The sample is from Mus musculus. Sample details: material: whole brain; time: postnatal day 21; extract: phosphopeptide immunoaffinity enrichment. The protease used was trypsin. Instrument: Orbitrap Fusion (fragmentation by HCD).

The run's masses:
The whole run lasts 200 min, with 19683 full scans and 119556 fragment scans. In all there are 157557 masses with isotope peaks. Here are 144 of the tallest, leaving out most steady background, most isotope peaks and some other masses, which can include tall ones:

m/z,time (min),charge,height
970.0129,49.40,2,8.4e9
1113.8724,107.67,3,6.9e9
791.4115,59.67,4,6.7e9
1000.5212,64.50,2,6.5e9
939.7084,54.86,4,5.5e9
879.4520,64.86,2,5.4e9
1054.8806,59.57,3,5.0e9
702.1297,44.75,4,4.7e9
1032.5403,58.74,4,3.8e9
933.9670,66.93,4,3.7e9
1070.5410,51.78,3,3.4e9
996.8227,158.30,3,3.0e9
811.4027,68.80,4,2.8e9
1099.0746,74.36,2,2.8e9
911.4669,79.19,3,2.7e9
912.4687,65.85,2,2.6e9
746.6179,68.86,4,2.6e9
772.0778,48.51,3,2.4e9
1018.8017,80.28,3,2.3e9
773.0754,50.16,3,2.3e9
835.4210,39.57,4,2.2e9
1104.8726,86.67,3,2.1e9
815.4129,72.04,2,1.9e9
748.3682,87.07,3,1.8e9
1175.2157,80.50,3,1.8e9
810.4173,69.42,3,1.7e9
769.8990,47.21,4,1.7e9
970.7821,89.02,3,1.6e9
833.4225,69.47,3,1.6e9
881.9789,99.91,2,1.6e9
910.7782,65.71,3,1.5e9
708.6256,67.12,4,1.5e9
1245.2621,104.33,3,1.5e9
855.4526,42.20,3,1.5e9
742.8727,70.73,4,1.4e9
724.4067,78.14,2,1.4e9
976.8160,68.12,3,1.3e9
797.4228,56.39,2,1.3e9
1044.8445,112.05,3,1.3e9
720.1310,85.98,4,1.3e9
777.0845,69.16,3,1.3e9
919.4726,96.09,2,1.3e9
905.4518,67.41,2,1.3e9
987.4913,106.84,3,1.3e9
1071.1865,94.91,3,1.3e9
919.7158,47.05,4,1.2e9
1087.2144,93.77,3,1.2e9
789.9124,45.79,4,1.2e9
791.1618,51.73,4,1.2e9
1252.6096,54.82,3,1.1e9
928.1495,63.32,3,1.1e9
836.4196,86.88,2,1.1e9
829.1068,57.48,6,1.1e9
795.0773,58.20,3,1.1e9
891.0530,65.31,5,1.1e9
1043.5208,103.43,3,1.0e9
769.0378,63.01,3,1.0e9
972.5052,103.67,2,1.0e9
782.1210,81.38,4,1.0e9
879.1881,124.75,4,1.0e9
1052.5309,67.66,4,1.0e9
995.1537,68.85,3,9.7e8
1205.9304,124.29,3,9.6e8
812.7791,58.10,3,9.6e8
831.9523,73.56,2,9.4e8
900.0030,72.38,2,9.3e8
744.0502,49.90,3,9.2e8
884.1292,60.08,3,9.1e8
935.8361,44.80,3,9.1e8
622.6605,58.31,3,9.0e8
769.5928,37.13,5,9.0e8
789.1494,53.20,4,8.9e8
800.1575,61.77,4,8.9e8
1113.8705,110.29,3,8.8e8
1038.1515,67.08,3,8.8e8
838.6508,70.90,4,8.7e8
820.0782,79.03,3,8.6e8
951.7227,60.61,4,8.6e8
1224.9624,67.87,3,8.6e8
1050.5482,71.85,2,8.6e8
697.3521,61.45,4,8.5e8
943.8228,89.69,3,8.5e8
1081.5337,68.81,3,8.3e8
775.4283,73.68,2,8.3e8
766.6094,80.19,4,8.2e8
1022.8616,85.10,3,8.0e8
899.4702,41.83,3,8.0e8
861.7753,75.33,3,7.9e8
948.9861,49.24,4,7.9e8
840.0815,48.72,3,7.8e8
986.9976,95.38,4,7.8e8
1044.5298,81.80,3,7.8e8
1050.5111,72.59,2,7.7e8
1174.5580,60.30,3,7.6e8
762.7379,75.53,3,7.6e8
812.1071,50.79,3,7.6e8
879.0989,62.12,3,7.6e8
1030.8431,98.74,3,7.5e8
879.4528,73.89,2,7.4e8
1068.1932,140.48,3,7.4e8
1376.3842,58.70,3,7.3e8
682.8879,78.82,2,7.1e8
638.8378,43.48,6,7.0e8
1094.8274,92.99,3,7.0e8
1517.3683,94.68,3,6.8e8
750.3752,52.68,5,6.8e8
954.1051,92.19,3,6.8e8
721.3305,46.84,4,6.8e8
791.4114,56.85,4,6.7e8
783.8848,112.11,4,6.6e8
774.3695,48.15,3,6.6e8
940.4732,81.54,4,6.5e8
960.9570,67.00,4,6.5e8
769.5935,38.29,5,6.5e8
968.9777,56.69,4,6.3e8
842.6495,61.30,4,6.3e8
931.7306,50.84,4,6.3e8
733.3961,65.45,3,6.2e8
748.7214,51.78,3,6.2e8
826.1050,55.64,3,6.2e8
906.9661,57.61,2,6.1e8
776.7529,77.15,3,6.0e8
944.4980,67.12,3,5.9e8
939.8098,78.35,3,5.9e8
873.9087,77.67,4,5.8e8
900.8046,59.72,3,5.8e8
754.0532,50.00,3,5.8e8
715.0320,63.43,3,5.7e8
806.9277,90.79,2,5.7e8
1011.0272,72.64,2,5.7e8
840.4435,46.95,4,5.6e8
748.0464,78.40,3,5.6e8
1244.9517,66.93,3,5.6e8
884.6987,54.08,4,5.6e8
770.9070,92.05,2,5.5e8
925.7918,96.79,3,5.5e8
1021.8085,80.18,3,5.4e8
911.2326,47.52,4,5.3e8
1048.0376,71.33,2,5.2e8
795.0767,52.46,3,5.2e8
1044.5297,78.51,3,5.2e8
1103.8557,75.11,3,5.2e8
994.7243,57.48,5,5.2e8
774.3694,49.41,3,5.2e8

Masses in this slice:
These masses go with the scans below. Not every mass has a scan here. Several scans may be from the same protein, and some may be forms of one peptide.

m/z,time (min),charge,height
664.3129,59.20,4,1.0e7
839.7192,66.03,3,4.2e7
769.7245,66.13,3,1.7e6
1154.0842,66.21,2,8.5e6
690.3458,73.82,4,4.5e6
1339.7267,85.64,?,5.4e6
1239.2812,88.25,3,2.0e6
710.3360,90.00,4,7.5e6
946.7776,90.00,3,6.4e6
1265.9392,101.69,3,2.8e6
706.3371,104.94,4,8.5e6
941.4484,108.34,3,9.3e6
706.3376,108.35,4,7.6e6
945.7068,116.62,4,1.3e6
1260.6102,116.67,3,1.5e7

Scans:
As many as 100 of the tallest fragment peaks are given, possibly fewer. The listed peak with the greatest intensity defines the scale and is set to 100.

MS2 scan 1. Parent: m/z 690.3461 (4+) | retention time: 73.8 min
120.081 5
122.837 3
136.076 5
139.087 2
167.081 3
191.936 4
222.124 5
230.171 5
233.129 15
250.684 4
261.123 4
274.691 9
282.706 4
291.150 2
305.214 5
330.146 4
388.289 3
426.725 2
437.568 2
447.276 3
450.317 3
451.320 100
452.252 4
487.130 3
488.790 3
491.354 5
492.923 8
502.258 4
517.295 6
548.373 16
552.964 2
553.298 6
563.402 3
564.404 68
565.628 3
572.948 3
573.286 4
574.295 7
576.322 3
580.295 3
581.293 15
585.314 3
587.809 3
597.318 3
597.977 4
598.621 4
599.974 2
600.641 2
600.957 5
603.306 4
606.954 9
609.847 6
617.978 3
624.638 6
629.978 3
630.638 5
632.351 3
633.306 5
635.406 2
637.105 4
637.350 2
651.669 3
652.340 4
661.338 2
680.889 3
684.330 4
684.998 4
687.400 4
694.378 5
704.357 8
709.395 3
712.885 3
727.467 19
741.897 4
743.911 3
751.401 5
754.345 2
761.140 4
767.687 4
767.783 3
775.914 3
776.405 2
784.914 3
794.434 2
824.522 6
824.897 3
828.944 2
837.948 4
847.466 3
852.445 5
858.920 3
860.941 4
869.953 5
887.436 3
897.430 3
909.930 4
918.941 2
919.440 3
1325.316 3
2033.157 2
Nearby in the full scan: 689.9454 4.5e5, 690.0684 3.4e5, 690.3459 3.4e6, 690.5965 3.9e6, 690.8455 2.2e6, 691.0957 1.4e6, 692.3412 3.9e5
Interpreted peaks: [(451.320, "y1 +K(tmtpro)"), (564.404, "y2 +L"), (282.706, "y2++"), (727.467, "y3 +Y"), (824.522, "y4 +P"), (452.252, "b1 +(tmtpro)-M(ox)"), (581.293, "b2 +E"), (694.378, "b3 +L"), (751.401, "b4 +G"), (852.445, "b5 +T"), (609.847, "b8++ +PLR"), (447.276, "y5-H3PO4++"), (517.295, "b2-CH4SO"), (687.400, "b4-CH4SO"), (712.885, "b10-H3PO4++"), (784.914, "b12-H3PO4++"), (824.897, "b12-H2O++"), (918.941, "b14-H3PO4++"), (553.298, "a2"), (233.129, "int PY-CO"), (261.123, "int PY"), (136.076, "Imm-Y"), (305.214, "cleaved tag"), (919.440, "b14-H3PO4++ isotope")]
Suggested sequence: (tmtpro)-M(ox)ELGTPLRHS(ph)GSTS(ph)PYLK(tmtpro)
Chance of being right: 80%
Not ruled out: (tmtpro)-M(ox)ELGTPLRHSGS(ph)TS(ph)PYLK(tmtpro), 10%; (tmtpro)-M(ox)ELGTPLRHS(ph)GS(ph)TSPYLK(tmtpro), 5%
From: Serine/arginine repetitive matrix protein 2 (Srrm2, Q8BTI8)

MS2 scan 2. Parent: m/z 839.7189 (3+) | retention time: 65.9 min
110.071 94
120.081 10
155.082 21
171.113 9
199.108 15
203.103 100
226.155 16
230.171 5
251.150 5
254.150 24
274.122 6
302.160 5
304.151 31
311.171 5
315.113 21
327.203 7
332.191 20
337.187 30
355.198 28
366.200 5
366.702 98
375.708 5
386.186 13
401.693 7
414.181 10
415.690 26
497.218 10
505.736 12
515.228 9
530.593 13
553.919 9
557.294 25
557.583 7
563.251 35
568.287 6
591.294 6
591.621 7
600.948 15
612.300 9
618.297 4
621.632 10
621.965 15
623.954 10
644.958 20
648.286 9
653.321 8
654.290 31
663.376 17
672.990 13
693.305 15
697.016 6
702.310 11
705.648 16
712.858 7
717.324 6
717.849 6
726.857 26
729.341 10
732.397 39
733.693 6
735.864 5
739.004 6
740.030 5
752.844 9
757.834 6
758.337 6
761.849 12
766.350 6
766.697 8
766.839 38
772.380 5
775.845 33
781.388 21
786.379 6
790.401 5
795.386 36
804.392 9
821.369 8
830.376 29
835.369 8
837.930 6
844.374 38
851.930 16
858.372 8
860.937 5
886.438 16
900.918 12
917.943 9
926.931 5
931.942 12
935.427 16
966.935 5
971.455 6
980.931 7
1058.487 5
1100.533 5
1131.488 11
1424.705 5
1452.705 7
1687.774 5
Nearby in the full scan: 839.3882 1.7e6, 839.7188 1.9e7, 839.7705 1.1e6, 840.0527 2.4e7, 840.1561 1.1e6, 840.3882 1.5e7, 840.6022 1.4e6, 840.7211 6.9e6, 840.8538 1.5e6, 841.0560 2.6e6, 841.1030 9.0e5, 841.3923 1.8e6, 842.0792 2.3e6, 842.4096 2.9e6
Interpreted peaks: [(203.103, "y2 +PS"), (304.151, "y3 +T"), (557.294, "y6 +PGV"), (717.324, "y7 +C(cam)"), (1687.774, "y17"), (663.376, "b3 +(tmtpro)-SRD"), (332.191, "b3++"), (830.376, "b4 +S(ph)"), (415.690, "b4++"), (702.310, "b11++"), (775.845, "b12++ +F"), (844.374, "b13++ +H"), (900.918, "b14++ +L"), (980.931, "b15++ +C(cam)"), (732.397, "b4-H3PO4"), (366.702, "b4-H3PO4++"), (505.736, "b6-H2O++"), (653.321, "b11-H3PO4++"), (693.305, "b11-H2O++"), (1452.705, "b12-H3PO4"), (726.857, "b12-H3PO4++"), (766.839, "b12-H2O++"), (795.386, "b13-H3PO4++"), (835.369, "b13-H2O++"), (851.930, "b14-H3PO4++"), (931.942, "b15-H3PO4++"), (155.082, "int PG"), (171.113, "int PT-CO"), (199.108, "int PT"), (251.150, "int HL"), (254.150, "int PGV"), (274.122, "int LC(cam)"), (315.113, "int C(cam)PG"), (355.198, "int PGVT"), (414.181, "int C(cam)PGV"), (110.071, "Imm-H"), (120.081, "Imm-F")]
Suggested sequence: (tmtpro)-SRDS(ph)PTGSSGSFHLC(cam)PGVTPS
Chance of being right: 90%
Not ruled out: none in contention
From: Serine/arginine repetitive matrix protein 2 (Srrm2, Q8BTI8)

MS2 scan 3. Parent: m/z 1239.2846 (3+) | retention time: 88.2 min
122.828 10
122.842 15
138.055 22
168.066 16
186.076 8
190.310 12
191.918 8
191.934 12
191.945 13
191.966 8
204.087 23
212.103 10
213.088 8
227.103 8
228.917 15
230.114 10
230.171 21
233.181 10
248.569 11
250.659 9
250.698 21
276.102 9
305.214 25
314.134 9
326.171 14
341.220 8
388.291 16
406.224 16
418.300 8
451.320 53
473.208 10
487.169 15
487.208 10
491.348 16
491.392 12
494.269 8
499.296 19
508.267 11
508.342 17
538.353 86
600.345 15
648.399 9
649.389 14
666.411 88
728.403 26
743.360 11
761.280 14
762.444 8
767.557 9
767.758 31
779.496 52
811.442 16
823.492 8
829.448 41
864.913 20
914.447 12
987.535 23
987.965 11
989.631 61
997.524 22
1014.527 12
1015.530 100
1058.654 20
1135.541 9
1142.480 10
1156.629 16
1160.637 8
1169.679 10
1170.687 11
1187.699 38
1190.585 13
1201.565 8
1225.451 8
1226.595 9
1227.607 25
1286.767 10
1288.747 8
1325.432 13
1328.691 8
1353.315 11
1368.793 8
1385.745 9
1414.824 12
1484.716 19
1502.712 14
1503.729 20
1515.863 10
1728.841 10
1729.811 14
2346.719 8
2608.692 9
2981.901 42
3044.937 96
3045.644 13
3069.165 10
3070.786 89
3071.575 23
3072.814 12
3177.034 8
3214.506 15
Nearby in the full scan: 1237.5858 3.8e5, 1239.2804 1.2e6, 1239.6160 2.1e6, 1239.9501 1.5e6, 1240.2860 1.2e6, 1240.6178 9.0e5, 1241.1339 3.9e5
Interpreted peaks: [(451.320, "y1 +K(tmtpro)"), (538.353, "y2 +S"), (666.411, "y3 +Q"), (779.496, "y4 +L"), (989.631, "y6 +PL"), (1156.629, "y7 +S(ph)"), (499.296, "b2 +(tmtpro)-GH"), (600.345, "b3 +T"), (728.403, "b4 +Q"), (829.448, "b5 +T"), (1015.530, "b6 +W"), (508.267, "b6++"), (1227.607, "b8 +PD"), (1502.712, "b11 +TSS"), (864.913, "b13++ +PE"), (914.447, "b14++ +V"), (987.965, "b15++ +M(ox)"), (648.399, "y3-H2O"), (649.389, "y3-NH3"), (1058.654, "y7-H3PO4"), (1187.699, "y8-H3PO4"), (1286.767, "y9-H3PO4"), (1414.824, "y10-H3PO4"), (1515.863, "y11-H3PO4"), (811.442, "b5-H2O"), (406.224, "b5-H2O++"), (997.524, "b6-H2O"), (1484.716, "b11-H2O"), (743.360, "b11-NH3++"), (987.535, "a6"), (212.103, "int TQ-H2O"), (213.088, "int PD"), (227.103, "int PE"), (230.114, "int TQ"), (276.102, "int M(ox)Q"), (314.134, "int PDT"), (326.171, "int PEV"), (473.208, "int PEVM(ox)"), (305.214, "cleaved tag")]
Suggested sequence: (tmtpro)-GHTQTWPDTSSPEVM(ox)QTQVES(ph)PLLQSK(tmtpro)
Chance of being right: 99%
Not ruled out: none in contention
From: Serine/arginine repetitive matrix protein 2 (Srrm2, Q8BTI8)

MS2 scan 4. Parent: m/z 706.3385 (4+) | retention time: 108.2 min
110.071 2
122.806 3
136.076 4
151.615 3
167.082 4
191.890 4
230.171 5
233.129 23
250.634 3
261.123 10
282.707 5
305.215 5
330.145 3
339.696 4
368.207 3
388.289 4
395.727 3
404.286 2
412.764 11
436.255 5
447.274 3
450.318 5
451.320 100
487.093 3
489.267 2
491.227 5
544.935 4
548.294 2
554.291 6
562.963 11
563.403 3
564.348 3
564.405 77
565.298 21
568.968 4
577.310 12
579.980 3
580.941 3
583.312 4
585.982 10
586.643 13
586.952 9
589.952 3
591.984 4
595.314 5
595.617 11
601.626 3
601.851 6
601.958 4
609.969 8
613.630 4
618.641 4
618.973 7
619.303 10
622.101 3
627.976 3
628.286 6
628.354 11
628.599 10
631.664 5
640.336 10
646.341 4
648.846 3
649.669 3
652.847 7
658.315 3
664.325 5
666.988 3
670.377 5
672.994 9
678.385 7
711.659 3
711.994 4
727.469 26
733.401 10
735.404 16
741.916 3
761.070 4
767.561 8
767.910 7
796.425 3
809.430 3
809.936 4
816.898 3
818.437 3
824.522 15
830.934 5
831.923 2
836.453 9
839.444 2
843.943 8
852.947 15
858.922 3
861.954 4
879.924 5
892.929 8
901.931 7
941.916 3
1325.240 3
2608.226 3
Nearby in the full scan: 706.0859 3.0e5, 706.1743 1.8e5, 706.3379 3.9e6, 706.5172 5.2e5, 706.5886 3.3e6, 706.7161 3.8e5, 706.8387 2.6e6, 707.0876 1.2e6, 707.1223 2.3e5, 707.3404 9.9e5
Interpreted peaks: [(451.320, "y1 +K(tmtpro)"), (564.405, "y2 +L"), (282.707, "y2++"), (727.469, "y3 +Y"), (824.522, "y4 +P"), (412.764, "y4++"), (436.255, "b1 +(tmtpro)-M"), (565.298, "b2 +E"), (678.385, "b3 +L"), (735.404, "b4 +G"), (836.453, "b5 +T"), (601.851, "b8++ +PLR"), (670.377, "b9++ +H"), (447.274, "y5-H3PO4++"), (818.437, "b5-H2O"), (733.401, "b11-H3PO4++"), (816.898, "b12-H3PO4++"), (233.129, "int PY-CO"), (261.123, "int PY"), (110.071, "Imm-H"), (136.076, "Imm-Y"), (305.215, "cleaved tag")]
Suggested sequence: (tmtpro)-MELGTPLRHS(ph)GS(ph)TS(ph)PYLK(tmtpro)
Chance of being right: 90%
Not ruled out: (tmtpro)-MELGTPLRHS(ph)GST(ph)S(ph)PYLK(tmtpro), 5%
From: Serine/arginine repetitive matrix protein 2 (Srrm2, Q8BTI8)

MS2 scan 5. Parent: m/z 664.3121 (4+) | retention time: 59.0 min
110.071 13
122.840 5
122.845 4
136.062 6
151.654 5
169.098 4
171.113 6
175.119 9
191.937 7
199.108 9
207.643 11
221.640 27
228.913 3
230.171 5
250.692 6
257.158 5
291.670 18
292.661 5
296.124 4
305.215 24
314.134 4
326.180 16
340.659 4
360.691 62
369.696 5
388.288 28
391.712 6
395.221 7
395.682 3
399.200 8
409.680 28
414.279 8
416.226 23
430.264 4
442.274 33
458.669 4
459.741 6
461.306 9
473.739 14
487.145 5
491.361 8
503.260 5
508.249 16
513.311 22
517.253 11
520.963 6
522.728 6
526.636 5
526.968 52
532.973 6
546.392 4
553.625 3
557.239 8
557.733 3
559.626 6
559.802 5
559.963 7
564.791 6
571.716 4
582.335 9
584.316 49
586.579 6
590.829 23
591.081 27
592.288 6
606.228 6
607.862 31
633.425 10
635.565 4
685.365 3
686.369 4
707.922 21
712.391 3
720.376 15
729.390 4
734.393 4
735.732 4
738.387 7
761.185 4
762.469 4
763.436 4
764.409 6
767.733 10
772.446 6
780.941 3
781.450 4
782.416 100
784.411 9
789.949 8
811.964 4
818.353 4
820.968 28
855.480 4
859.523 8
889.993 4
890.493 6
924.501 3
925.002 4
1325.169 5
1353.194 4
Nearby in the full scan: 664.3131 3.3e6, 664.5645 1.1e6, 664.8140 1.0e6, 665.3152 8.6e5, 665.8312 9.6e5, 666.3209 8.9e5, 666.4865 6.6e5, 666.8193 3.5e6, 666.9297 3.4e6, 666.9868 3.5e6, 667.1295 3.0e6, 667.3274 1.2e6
Interpreted peaks: [(175.119, "y1 +R"), (416.226, "y4 +PGS"), (584.316, "y6 +PA"), (292.661, "y6++"), (685.365, "y7 +T"), (782.416, "y8 +P"), (391.712, "y8++"), (607.862, "y9++ +K(tmtpro)"), (707.922, "y11++ +SL"), (772.446, "y12++ +E"), (820.968, "y13++ +P"), (442.274, "b1 +(tmtpro)-H"), (221.640, "b1++"), (513.311, "b2 +A"), (257.158, "b2++"), (340.659, "b3++ +S(ph)"), (399.200, "y4-NH3"), (764.409, "y8-H2O"), (763.436, "y12-H2O++"), (811.964, "y13-H2O++"), (855.480, "y14-H3PO4++"), (582.335, "b3-H3PO4"), (291.670, "b3-H3PO4++"), (458.669, "b5-H3PO4++"), (571.716, "b7-H3PO4++"), (414.279, "a1"), (169.098, "int PA"), (171.113, "int PT-CO"), (199.108, "int PT"), (296.124, "int PES-H2O"), (314.134, "int PES"), (546.392, "int LK(tmtpro)"), (633.425, "int SLK(tmtpro)"), (762.469, "int ESLK(tmtpro)"), (859.523, "int PESLK(tmtpro)"), (110.071, "Imm-H"), (305.215, "cleaved tag")]
Suggested sequence: (tmtpro)-HAS(ph)S(ph)S(ph)PESLK(tmtpro)PTPAPGSR
Chance of being right: 99%
Not ruled out: none in contention
From: Serine/arginine repetitive matrix protein 2 (Srrm2, Q8BTI8)

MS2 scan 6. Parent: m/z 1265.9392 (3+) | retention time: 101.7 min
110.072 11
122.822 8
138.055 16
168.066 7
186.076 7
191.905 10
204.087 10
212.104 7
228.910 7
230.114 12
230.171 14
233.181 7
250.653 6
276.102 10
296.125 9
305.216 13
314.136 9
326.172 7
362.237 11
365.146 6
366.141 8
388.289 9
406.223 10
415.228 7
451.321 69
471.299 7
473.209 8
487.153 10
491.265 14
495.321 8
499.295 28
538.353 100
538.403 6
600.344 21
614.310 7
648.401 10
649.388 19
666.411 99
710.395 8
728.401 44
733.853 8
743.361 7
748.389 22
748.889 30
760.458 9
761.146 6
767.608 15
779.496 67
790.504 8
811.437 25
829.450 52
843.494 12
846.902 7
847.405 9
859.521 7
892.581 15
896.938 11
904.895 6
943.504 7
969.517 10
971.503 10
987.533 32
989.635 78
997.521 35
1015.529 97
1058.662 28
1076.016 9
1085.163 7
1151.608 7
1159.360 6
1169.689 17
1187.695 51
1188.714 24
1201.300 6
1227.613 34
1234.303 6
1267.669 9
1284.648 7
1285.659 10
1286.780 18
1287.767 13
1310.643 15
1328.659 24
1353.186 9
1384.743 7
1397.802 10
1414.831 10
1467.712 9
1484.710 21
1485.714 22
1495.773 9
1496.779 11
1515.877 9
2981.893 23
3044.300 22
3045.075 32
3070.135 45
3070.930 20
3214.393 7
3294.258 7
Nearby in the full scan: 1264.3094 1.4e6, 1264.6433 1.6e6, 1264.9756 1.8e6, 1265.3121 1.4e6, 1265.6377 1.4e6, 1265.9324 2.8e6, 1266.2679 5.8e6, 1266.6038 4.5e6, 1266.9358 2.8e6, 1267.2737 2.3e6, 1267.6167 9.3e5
Compared with scan 3, this peptide measures about 79.96 Da heavier. The peaks in common include scan 3's b5, b6, b8, y1, y2, y3, y4 and y6. Moved by the same mass, divided by the ion's charge: that scan's b13++ to 904.895.
Interpreted peaks: [(451.321, "y1 +K(tmtpro)"), (538.353, "y2 +S"), (666.411, "y3 +Q"), (779.496, "y4 +L"), (892.581, "y5 +L"), (989.635, "y6 +P"), (495.321, "y6++"), (1384.743, "y9 +VES(ph)"), (362.237, "b1 +(tmtpro)-G"), (499.295, "b2 +H"), (600.344, "b3 +T"), (728.401, "b4 +Q"), (829.450, "b5 +T"), (415.228, "b5++"), (1015.529, "b6 +W"), (1227.613, "b8 +PD"), (614.310, "b8++"), (1328.659, "b9 +T"), (904.895, "b13++"), (648.401, "y3-H2O"), (649.388, "y3-NH3"), (1058.662, "y7-H3PO4"), (1187.695, "y8-H3PO4"), (1267.669, "y8-H2O"), (1414.831, "y10-H3PO4"), (1495.773, "y10-NH3"), (748.389, "y10-NH3++"), (1515.877, "y11-H3PO4"), (1485.714, "y23-H3PO4++"), (710.395, "b4-H2O"), (811.437, "b5-H2O"), (406.223, "b5-H2O++"), (997.521, "b6-H2O"), (1310.643, "b9-H2O"), (1484.710, "b11-H3PO4"), (471.299, "a2"), (987.533, "a6"), (212.104, "int TQ-H2O"), (230.114, "int TQ"), (276.102, "int M(ox)Q"), (296.125, "int PDT-H2O"), (314.136, "int PDT"), (326.172, "int PEV"), (473.209, "int PEVM(ox)"), (110.072, "Imm-H"), (305.216, "cleaved tag"), (748.889, "y10-NH3++ isotope"), (1496.779, "y10-NH3 isotope")]
Suggested sequence: (tmtpro)-GHTQTWPDTSS(ph)PEVM(ox)QTQVES(ph)PLLQSK(tmtpro)
Chance of being right: 85%
Not ruled out: (tmtpro)-GHTQTWPDTS(ph)SPEVM(ox)QTQVES(ph)PLLQSK(tmtpro), 15%
From: Serine/arginine repetitive matrix protein 2 (Srrm2, Q8BTI8)

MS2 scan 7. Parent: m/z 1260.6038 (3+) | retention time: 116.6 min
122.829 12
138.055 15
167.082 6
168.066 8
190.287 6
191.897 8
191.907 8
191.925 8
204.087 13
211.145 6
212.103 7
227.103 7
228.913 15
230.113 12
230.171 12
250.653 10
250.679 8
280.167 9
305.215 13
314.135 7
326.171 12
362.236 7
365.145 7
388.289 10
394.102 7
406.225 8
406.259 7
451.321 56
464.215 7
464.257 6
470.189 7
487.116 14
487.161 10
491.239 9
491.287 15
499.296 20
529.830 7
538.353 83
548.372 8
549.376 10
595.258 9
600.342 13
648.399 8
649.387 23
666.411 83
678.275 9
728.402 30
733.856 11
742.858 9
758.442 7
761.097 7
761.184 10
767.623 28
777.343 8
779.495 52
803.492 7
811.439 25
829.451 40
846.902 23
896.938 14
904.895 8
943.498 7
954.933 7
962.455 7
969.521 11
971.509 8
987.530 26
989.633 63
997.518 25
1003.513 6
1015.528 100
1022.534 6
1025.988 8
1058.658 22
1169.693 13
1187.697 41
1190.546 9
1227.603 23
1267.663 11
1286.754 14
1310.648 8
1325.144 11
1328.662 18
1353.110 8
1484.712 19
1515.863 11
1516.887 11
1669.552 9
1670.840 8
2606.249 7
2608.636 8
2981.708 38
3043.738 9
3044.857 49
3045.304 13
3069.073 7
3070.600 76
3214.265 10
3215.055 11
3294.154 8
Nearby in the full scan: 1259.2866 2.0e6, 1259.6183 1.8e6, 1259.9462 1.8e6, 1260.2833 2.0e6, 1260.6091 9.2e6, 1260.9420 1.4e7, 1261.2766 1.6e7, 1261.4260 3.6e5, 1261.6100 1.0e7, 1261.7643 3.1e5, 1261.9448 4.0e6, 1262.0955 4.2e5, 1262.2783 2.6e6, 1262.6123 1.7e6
Against scan 6, the neutral mass is about 16.01 Da lighter. Shared peaks include that scan's b8, b9, b13++, y1, y2, y3, y4 and y6.
Interpreted peaks: [(451.321, "y1 +K(tmtpro)"), (538.353, "y2 +S"), (666.411, "y3 +Q"), (779.495, "y4 +L"), (989.633, "y6 +PL"), (362.236, "b1 +(tmtpro)-G"), (499.296, "b2 +H"), (600.342, "b3 +T"), (728.402, "b4 +Q"), (829.451, "b5 +T"), (1015.528, "b6 +W"), (1227.603, "b8 +PD"), (1328.662, "b9 +T"), (904.895, "b13++"), (648.399, "y3-H2O"), (649.387, "y3-NH3"), (1058.658, "y7-H3PO4"), (529.830, "y7-H3PO4++"), (1187.697, "y8-H3PO4"), (1267.663, "y8-H2O"), (1515.863, "y11-H3PO4"), (758.442, "y11-H3PO4++"), (811.439, "b5-H2O"), (406.225, "b5-H2O++"), (997.518, "b6-H2O"), (1310.648, "b9-H2O"), (1484.712, "b11-H3PO4"), (742.858, "b11-H3PO4++"), (987.530, "a6"), (211.145, "int PL"), (212.103, "int TQ-H2O"), (227.103, "int PE"), (230.113, "int TQ"), (314.135, "int PDT"), (326.171, "int PEV"), (394.102, "int S(ph)PE"), (305.215, "cleaved tag")]
Suggested sequence: (tmtpro)-GHTQTWPDTSS(ph)PEVMQTQVES(ph)PLLQSK(tmtpro)
Chance of being right: 85%
Not ruled out: (tmtpro)-GHTQTWPDTS(ph)SPEVMQTQVES(ph)PLLQSK(tmtpro), 15%
From: Serine/arginine repetitive matrix protein 2 (Srrm2, Q8BTI8)

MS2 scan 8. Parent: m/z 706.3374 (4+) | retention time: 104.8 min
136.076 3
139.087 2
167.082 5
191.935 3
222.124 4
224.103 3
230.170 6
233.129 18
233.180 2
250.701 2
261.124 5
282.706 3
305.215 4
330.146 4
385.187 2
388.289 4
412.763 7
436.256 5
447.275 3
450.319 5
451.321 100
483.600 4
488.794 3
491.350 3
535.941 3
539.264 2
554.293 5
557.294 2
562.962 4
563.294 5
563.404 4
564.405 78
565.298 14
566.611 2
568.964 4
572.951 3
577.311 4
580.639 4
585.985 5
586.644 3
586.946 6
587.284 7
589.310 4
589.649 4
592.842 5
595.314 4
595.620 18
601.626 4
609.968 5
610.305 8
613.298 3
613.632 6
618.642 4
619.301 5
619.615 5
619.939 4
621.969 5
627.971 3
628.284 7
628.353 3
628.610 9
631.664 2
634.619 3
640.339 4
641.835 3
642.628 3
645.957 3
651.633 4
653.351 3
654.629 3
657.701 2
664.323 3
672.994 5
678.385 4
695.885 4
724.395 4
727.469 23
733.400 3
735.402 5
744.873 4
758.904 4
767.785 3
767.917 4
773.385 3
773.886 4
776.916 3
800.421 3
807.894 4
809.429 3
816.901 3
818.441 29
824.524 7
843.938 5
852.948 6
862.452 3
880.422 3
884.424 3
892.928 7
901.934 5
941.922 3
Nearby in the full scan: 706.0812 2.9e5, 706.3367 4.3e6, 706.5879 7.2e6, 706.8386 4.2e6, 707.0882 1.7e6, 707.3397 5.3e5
The same precursor as scan 4, but 3 min earlier. A modification may sit on another residue here, which would move the fragments between the two sites. Recurring here: scan 4's b3, b4, y1, y2, y2++, y3, y4 and y4++.
Interpreted peaks: [(451.321, "y1 +K(tmtpro)"), (564.405, "y2 +L"), (282.706, "y2++"), (727.469, "y3 +Y"), (824.524, "y4 +P"), (412.763, "y4++"), (436.256, "b1 +(tmtpro)-M"), (565.298, "b2 +E"), (678.385, "b3 +L"), (735.402, "b4 +G"), (641.835, "b8++"), (447.275, "y5-H3PO4++"), (610.305, "y8-NH3++"), (818.441, "b5-H3PO4"), (592.842, "b8-H3PO4++"), (744.873, "b10-H3PO4++"), (773.385, "b11-H3PO4++"), (816.901, "b12-H3PO4++"), (233.129, "int PY-CO"), (261.124, "int PY"), (136.076, "Imm-Y"), (305.215, "cleaved tag"), (773.886, "b11-H3PO4++ isotope")]
Suggested sequence: (tmtpro)-MELGT(ph)PLRHS(ph)GSTS(ph)PYLK(tmtpro)
Chance of being right: 80%
Not ruled out: (tmtpro)-MELGT(ph)PLRHSGS(ph)TS(ph)PYLK(tmtpro), 10%; (tmtpro)-MELGT(ph)PLRHSGST(ph)S(ph)PYLK(tmtpro), 5%
From: Serine/arginine repetitive matrix protein 2 (Srrm2, Q8BTI8)

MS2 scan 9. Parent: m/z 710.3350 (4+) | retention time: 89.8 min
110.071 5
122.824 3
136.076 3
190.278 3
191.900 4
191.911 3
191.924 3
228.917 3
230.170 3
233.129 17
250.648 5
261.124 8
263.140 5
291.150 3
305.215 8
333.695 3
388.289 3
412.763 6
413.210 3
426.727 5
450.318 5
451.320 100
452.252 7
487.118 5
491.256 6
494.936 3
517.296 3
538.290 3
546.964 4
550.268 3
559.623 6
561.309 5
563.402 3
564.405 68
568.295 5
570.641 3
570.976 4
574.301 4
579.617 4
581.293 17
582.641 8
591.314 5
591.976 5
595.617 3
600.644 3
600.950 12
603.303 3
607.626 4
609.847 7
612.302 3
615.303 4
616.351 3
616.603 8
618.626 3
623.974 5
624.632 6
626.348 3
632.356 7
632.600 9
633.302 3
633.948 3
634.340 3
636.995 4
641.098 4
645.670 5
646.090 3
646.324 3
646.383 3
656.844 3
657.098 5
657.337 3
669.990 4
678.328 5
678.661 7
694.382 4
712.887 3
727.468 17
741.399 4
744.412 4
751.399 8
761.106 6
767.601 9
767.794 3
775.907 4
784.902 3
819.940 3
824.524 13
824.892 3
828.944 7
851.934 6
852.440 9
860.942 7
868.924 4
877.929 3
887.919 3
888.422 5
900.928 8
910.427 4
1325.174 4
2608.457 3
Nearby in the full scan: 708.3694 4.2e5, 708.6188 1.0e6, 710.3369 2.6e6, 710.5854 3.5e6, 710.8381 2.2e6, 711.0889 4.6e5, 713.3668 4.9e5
Against scan 4, the neutral mass is about 15.99 Da heavier. The peaks in common include scan 4's y1, y2, y3, y4 and y4++. Shifted by that mass: scan 4's b1 to 452.252, b2 to 581.293, b3 to 694.382, b4 to 751.399, b5 to 852.440.
Interpreted peaks: [(451.320, "y1 +K(tmtpro)"), (564.405, "y2 +L"), (727.468, "y3 +Y"), (824.524, "y4 +P"), (412.763, "y4++"), (452.252, "b1 +(tmtpro)-M(ox)"), (581.293, "b2 +E"), (694.382, "b3 +L"), (751.399, "b4 +G"), (852.440, "b5 +T"), (609.847, "b8++ +PLR"), (616.603, "b13+++"), (517.296, "b2-CH4SO"), (712.887, "b10-H3PO4++"), (741.399, "b11-H3PO4++"), (824.892, "b12-H3PO4++"), (233.129, "int PY-CO"), (261.124, "int PY"), (110.071, "Imm-H"), (136.076, "Imm-Y"), (305.215, "cleaved tag")]
Suggested sequence: (tmtpro)-M(ox)ELGTPLRHS(ph)GS(ph)TS(ph)PYLK(tmtpro)
Chance of being right: 70%
Not ruled out: (tmtpro)-M(ox)ELGTPLRHS(ph)GST(ph)S(ph)PYLK(tmtpro), 20%; (tmtpro)-M(ox)ELGTPLRHS(ph)GS(ph)T(ph)SPYLK(tmtpro), 5%
From: Serine/arginine repetitive matrix protein 2 (Srrm2, Q8BTI8)

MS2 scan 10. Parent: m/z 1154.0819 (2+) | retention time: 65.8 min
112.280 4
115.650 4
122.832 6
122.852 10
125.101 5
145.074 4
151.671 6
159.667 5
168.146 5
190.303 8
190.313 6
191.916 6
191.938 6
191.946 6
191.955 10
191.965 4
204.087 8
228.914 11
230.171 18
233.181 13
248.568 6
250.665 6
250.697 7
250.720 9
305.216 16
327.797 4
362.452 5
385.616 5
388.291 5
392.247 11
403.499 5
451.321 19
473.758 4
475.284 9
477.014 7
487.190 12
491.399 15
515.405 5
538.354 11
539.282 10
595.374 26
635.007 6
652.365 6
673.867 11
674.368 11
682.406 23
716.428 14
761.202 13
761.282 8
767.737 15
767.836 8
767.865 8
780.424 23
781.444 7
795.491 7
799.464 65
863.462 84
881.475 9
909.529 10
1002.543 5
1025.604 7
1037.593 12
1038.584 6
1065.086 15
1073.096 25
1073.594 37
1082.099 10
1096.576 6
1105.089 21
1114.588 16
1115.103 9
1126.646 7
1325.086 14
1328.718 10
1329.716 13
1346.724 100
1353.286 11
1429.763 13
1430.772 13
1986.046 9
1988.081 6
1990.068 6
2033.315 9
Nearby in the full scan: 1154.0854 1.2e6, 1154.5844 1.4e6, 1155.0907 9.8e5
Interpreted peaks: [(451.321, "y1 +K(tmtpro)"), (538.354, "y2 +S"), (595.374, "y3 +G"), (682.406, "y4 +S"), (795.491, "y5 +L"), (909.529, "y6 +N"), (1037.593, "y7 +Q"), (1346.724, "y10 +PPD"), (673.867, "y10++"), (392.247, "b1 +(tmtpro)-S"), (539.282, "b2 +M(ox)"), (652.365, "b3 +L"), (780.424, "b4 +Q"), (1328.718, "y10-H2O"), (1429.763, "y11-H3PO4"), (475.284, "b2-CH4SO"), (716.428, "b4-CH4SO"), (863.462, "b5-H3PO4"), (1105.089, "prec-H3PO4++"), (305.216, "cleaved tag"), (674.368, "y10++ isotope"), (1329.716, "y10-H2O isotope"), (1430.772, "y11-H3PO4 isotope")]
Suggested sequence: (tmtpro)-SM(ox)LQT(ph)PPDQNLSGSK(tmtpro)
Chance of being right: 99%
Not ruled out: none in contention
From: Serine/arginine repetitive matrix protein 2 (Srrm2, Q8BTI8)

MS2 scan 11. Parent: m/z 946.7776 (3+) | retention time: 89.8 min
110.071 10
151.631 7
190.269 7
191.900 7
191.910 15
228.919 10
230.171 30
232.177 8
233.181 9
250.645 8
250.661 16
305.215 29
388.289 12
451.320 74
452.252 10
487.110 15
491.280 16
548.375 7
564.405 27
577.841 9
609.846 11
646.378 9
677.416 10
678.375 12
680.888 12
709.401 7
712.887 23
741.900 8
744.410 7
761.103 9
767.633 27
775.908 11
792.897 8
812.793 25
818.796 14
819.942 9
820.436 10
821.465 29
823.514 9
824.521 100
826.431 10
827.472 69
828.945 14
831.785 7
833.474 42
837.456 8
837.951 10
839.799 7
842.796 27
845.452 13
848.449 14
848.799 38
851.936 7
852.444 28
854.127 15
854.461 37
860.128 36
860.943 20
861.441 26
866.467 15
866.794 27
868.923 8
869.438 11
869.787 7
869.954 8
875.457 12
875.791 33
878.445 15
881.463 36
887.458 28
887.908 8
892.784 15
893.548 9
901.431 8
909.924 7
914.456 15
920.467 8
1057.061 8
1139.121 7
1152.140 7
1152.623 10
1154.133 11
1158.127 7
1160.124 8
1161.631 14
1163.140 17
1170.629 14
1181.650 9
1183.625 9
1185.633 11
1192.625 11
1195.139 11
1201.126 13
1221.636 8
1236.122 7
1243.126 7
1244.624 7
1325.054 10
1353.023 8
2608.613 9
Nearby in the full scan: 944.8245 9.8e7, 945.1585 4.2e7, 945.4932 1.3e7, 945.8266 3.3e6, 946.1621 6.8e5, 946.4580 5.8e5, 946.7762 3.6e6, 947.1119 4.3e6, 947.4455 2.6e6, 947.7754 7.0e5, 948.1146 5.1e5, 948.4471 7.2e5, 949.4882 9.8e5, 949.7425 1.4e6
Interpreted peaks: [(451.320, "y1 +K(tmtpro)"), (564.405, "y2 +L"), (824.521, "y4 +PY"), (452.252, "b1 +(tmtpro)-M(ox)"), (852.444, "b5"), (609.846, "b8++ +PLR"), (678.375, "b9++ +H"), (893.548, "y5-H3PO4"), (712.887, "b10-H3PO4++"), (110.071, "Imm-H"), (305.215, "cleaved tag")]
Suggested sequence: (tmtpro)-M(ox)ELGTPLRHS(ph)GS(ph)TS(ph)PYLK(tmtpro)
Chance of being right: 50%
Not ruled out: (tmtpro)-M(ox)ELGTPLRHS(ph)GST(ph)S(ph)PYLK(tmtpro), 40%
From: Serine/arginine repetitive matrix protein 2 (Srrm2, Q8BTI8)

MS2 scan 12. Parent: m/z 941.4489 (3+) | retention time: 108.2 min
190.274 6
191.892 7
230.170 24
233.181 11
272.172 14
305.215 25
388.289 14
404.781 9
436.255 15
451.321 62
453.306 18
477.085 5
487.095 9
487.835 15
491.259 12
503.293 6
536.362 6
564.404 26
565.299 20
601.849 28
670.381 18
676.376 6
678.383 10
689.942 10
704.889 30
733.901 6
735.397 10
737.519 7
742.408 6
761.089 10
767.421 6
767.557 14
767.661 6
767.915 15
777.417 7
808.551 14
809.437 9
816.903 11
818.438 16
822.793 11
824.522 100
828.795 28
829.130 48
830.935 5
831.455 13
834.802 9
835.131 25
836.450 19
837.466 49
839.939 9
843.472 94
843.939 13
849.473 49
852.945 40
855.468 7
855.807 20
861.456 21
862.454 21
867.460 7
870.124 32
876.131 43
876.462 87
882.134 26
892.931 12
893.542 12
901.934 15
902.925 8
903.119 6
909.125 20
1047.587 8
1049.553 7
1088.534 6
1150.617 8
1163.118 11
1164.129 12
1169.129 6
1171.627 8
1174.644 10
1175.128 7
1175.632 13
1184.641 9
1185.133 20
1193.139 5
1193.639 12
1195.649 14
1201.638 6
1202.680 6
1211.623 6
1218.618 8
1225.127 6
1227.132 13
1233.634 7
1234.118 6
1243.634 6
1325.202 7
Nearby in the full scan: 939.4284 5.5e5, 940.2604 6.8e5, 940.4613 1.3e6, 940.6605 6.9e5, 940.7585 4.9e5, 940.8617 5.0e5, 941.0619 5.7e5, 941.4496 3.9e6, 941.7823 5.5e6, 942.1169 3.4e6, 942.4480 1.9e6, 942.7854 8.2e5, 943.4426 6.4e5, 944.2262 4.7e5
The same neutral mass as scan 4, at another charge and at about the same time. Shared peaks include scan 4's b3, b4, b5, b8++, b9++, y1, y2 and y4.
Interpreted peaks: [(451.321, "y1 +K(tmtpro)"), (564.404, "y2 +L"), (824.522, "y4 +PY"), (436.255, "b1 +(tmtpro)-M"), (565.299, "b2 +E"), (678.383, "b3 +L"), (735.397, "b4 +G"), (836.450, "b5 +T"), (1202.680, "b8 +PLR"), (601.849, "b8++"), (670.381, "b9++ +H"), (893.542, "y5-H3PO4"), (1218.618, "y8-H3PO4"), (818.438, "b5-H2O"), (704.889, "b10-H3PO4++"), (816.903, "b12-H3PO4++"), (305.215, "cleaved tag")]
Suggested sequence: (tmtpro)-MELGTPLRHS(ph)GS(ph)TS(ph)PYLK(tmtpro)
Chance of being right: 80%
Not ruled out: (tmtpro)-MELGTPLRHS(ph)GST(ph)S(ph)PYLK(tmtpro), 15%
From: Serine/arginine repetitive matrix protein 2 (Srrm2, Q8BTI8)

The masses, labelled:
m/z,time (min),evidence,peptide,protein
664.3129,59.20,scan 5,(tmtpro)-HAS(ph)S(ph)S(ph)PESLK(tmtpro)PTPAPGSR,Srrm2
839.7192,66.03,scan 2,(tmtpro)-SRDS(ph)PTGSSGSFHLC(cam)PGVTPS,Srrm2
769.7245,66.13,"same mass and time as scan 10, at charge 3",(tmtpro)-SM(ox)LQT(ph)PPDQNLSGSK(tmtpro),Srrm2
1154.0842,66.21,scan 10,(tmtpro)-SM(ox)LQT(ph)PPDQNLSGSK(tmtpro),Srrm2
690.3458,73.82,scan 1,(tmtpro)-M(ox)ELGTPLRHS(ph)GSTS(ph)PYLK(tmtpro) (site uncertain),Srrm2
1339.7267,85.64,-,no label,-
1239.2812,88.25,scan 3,(tmtpro)-GHTQTWPDTSSPEVM(ox)QTQVES(ph)PLLQSK(tmtpro),Srrm2
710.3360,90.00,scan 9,(tmtpro)-M(ox)ELGTPLRHS(ph)GS(ph)TS(ph)PYLK(tmtpro) (site uncertain),Srrm2
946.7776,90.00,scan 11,(tmtpro)-M(ox)ELGTPLRHS(ph)GS(ph)TS(ph)PYLK(tmtpro) (site uncertain),Srrm2
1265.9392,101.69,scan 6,(tmtpro)-GHTQTWPDTSS(ph)PEVM(ox)QTQVES(ph)PLLQSK(tmtpro) (site uncertain),Srrm2
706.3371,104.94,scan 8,(tmtpro)-MELGT(ph)PLRHS(ph)GSTS(ph)PYLK(tmtpro) (site uncertain),Srrm2
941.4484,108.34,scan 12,(tmtpro)-MELGTPLRHS(ph)GS(ph)TS(ph)PYLK(tmtpro) (site uncertain),Srrm2
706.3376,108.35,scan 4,(tmtpro)-MELGTPLRHS(ph)GS(ph)TS(ph)PYLK(tmtpro) (site uncertain),Srrm2
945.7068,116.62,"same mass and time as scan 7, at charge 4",(tmtpro)-GHTQTWPDTSS(ph)PEVMQTQVES(ph)PLLQSK(tmtpro) (site uncertain),Srrm2
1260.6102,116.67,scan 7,(tmtpro)-GHTQTWPDTSS(ph)PEVMQTQVES(ph)PLLQSK(tmtpro) (site uncertain),Srrm2

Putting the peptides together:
- Scans 1, 2, 3, 4, 5, 6, 7, 8, 9, 10, 11 and 12: 5 peptides of Serine/arginine repetitive matrix protein 2 (Srrm2, Q8BTI8). These scans cover residues 431-448, 951-983, 990-1010 and 1028-1054 of its 2703 residues.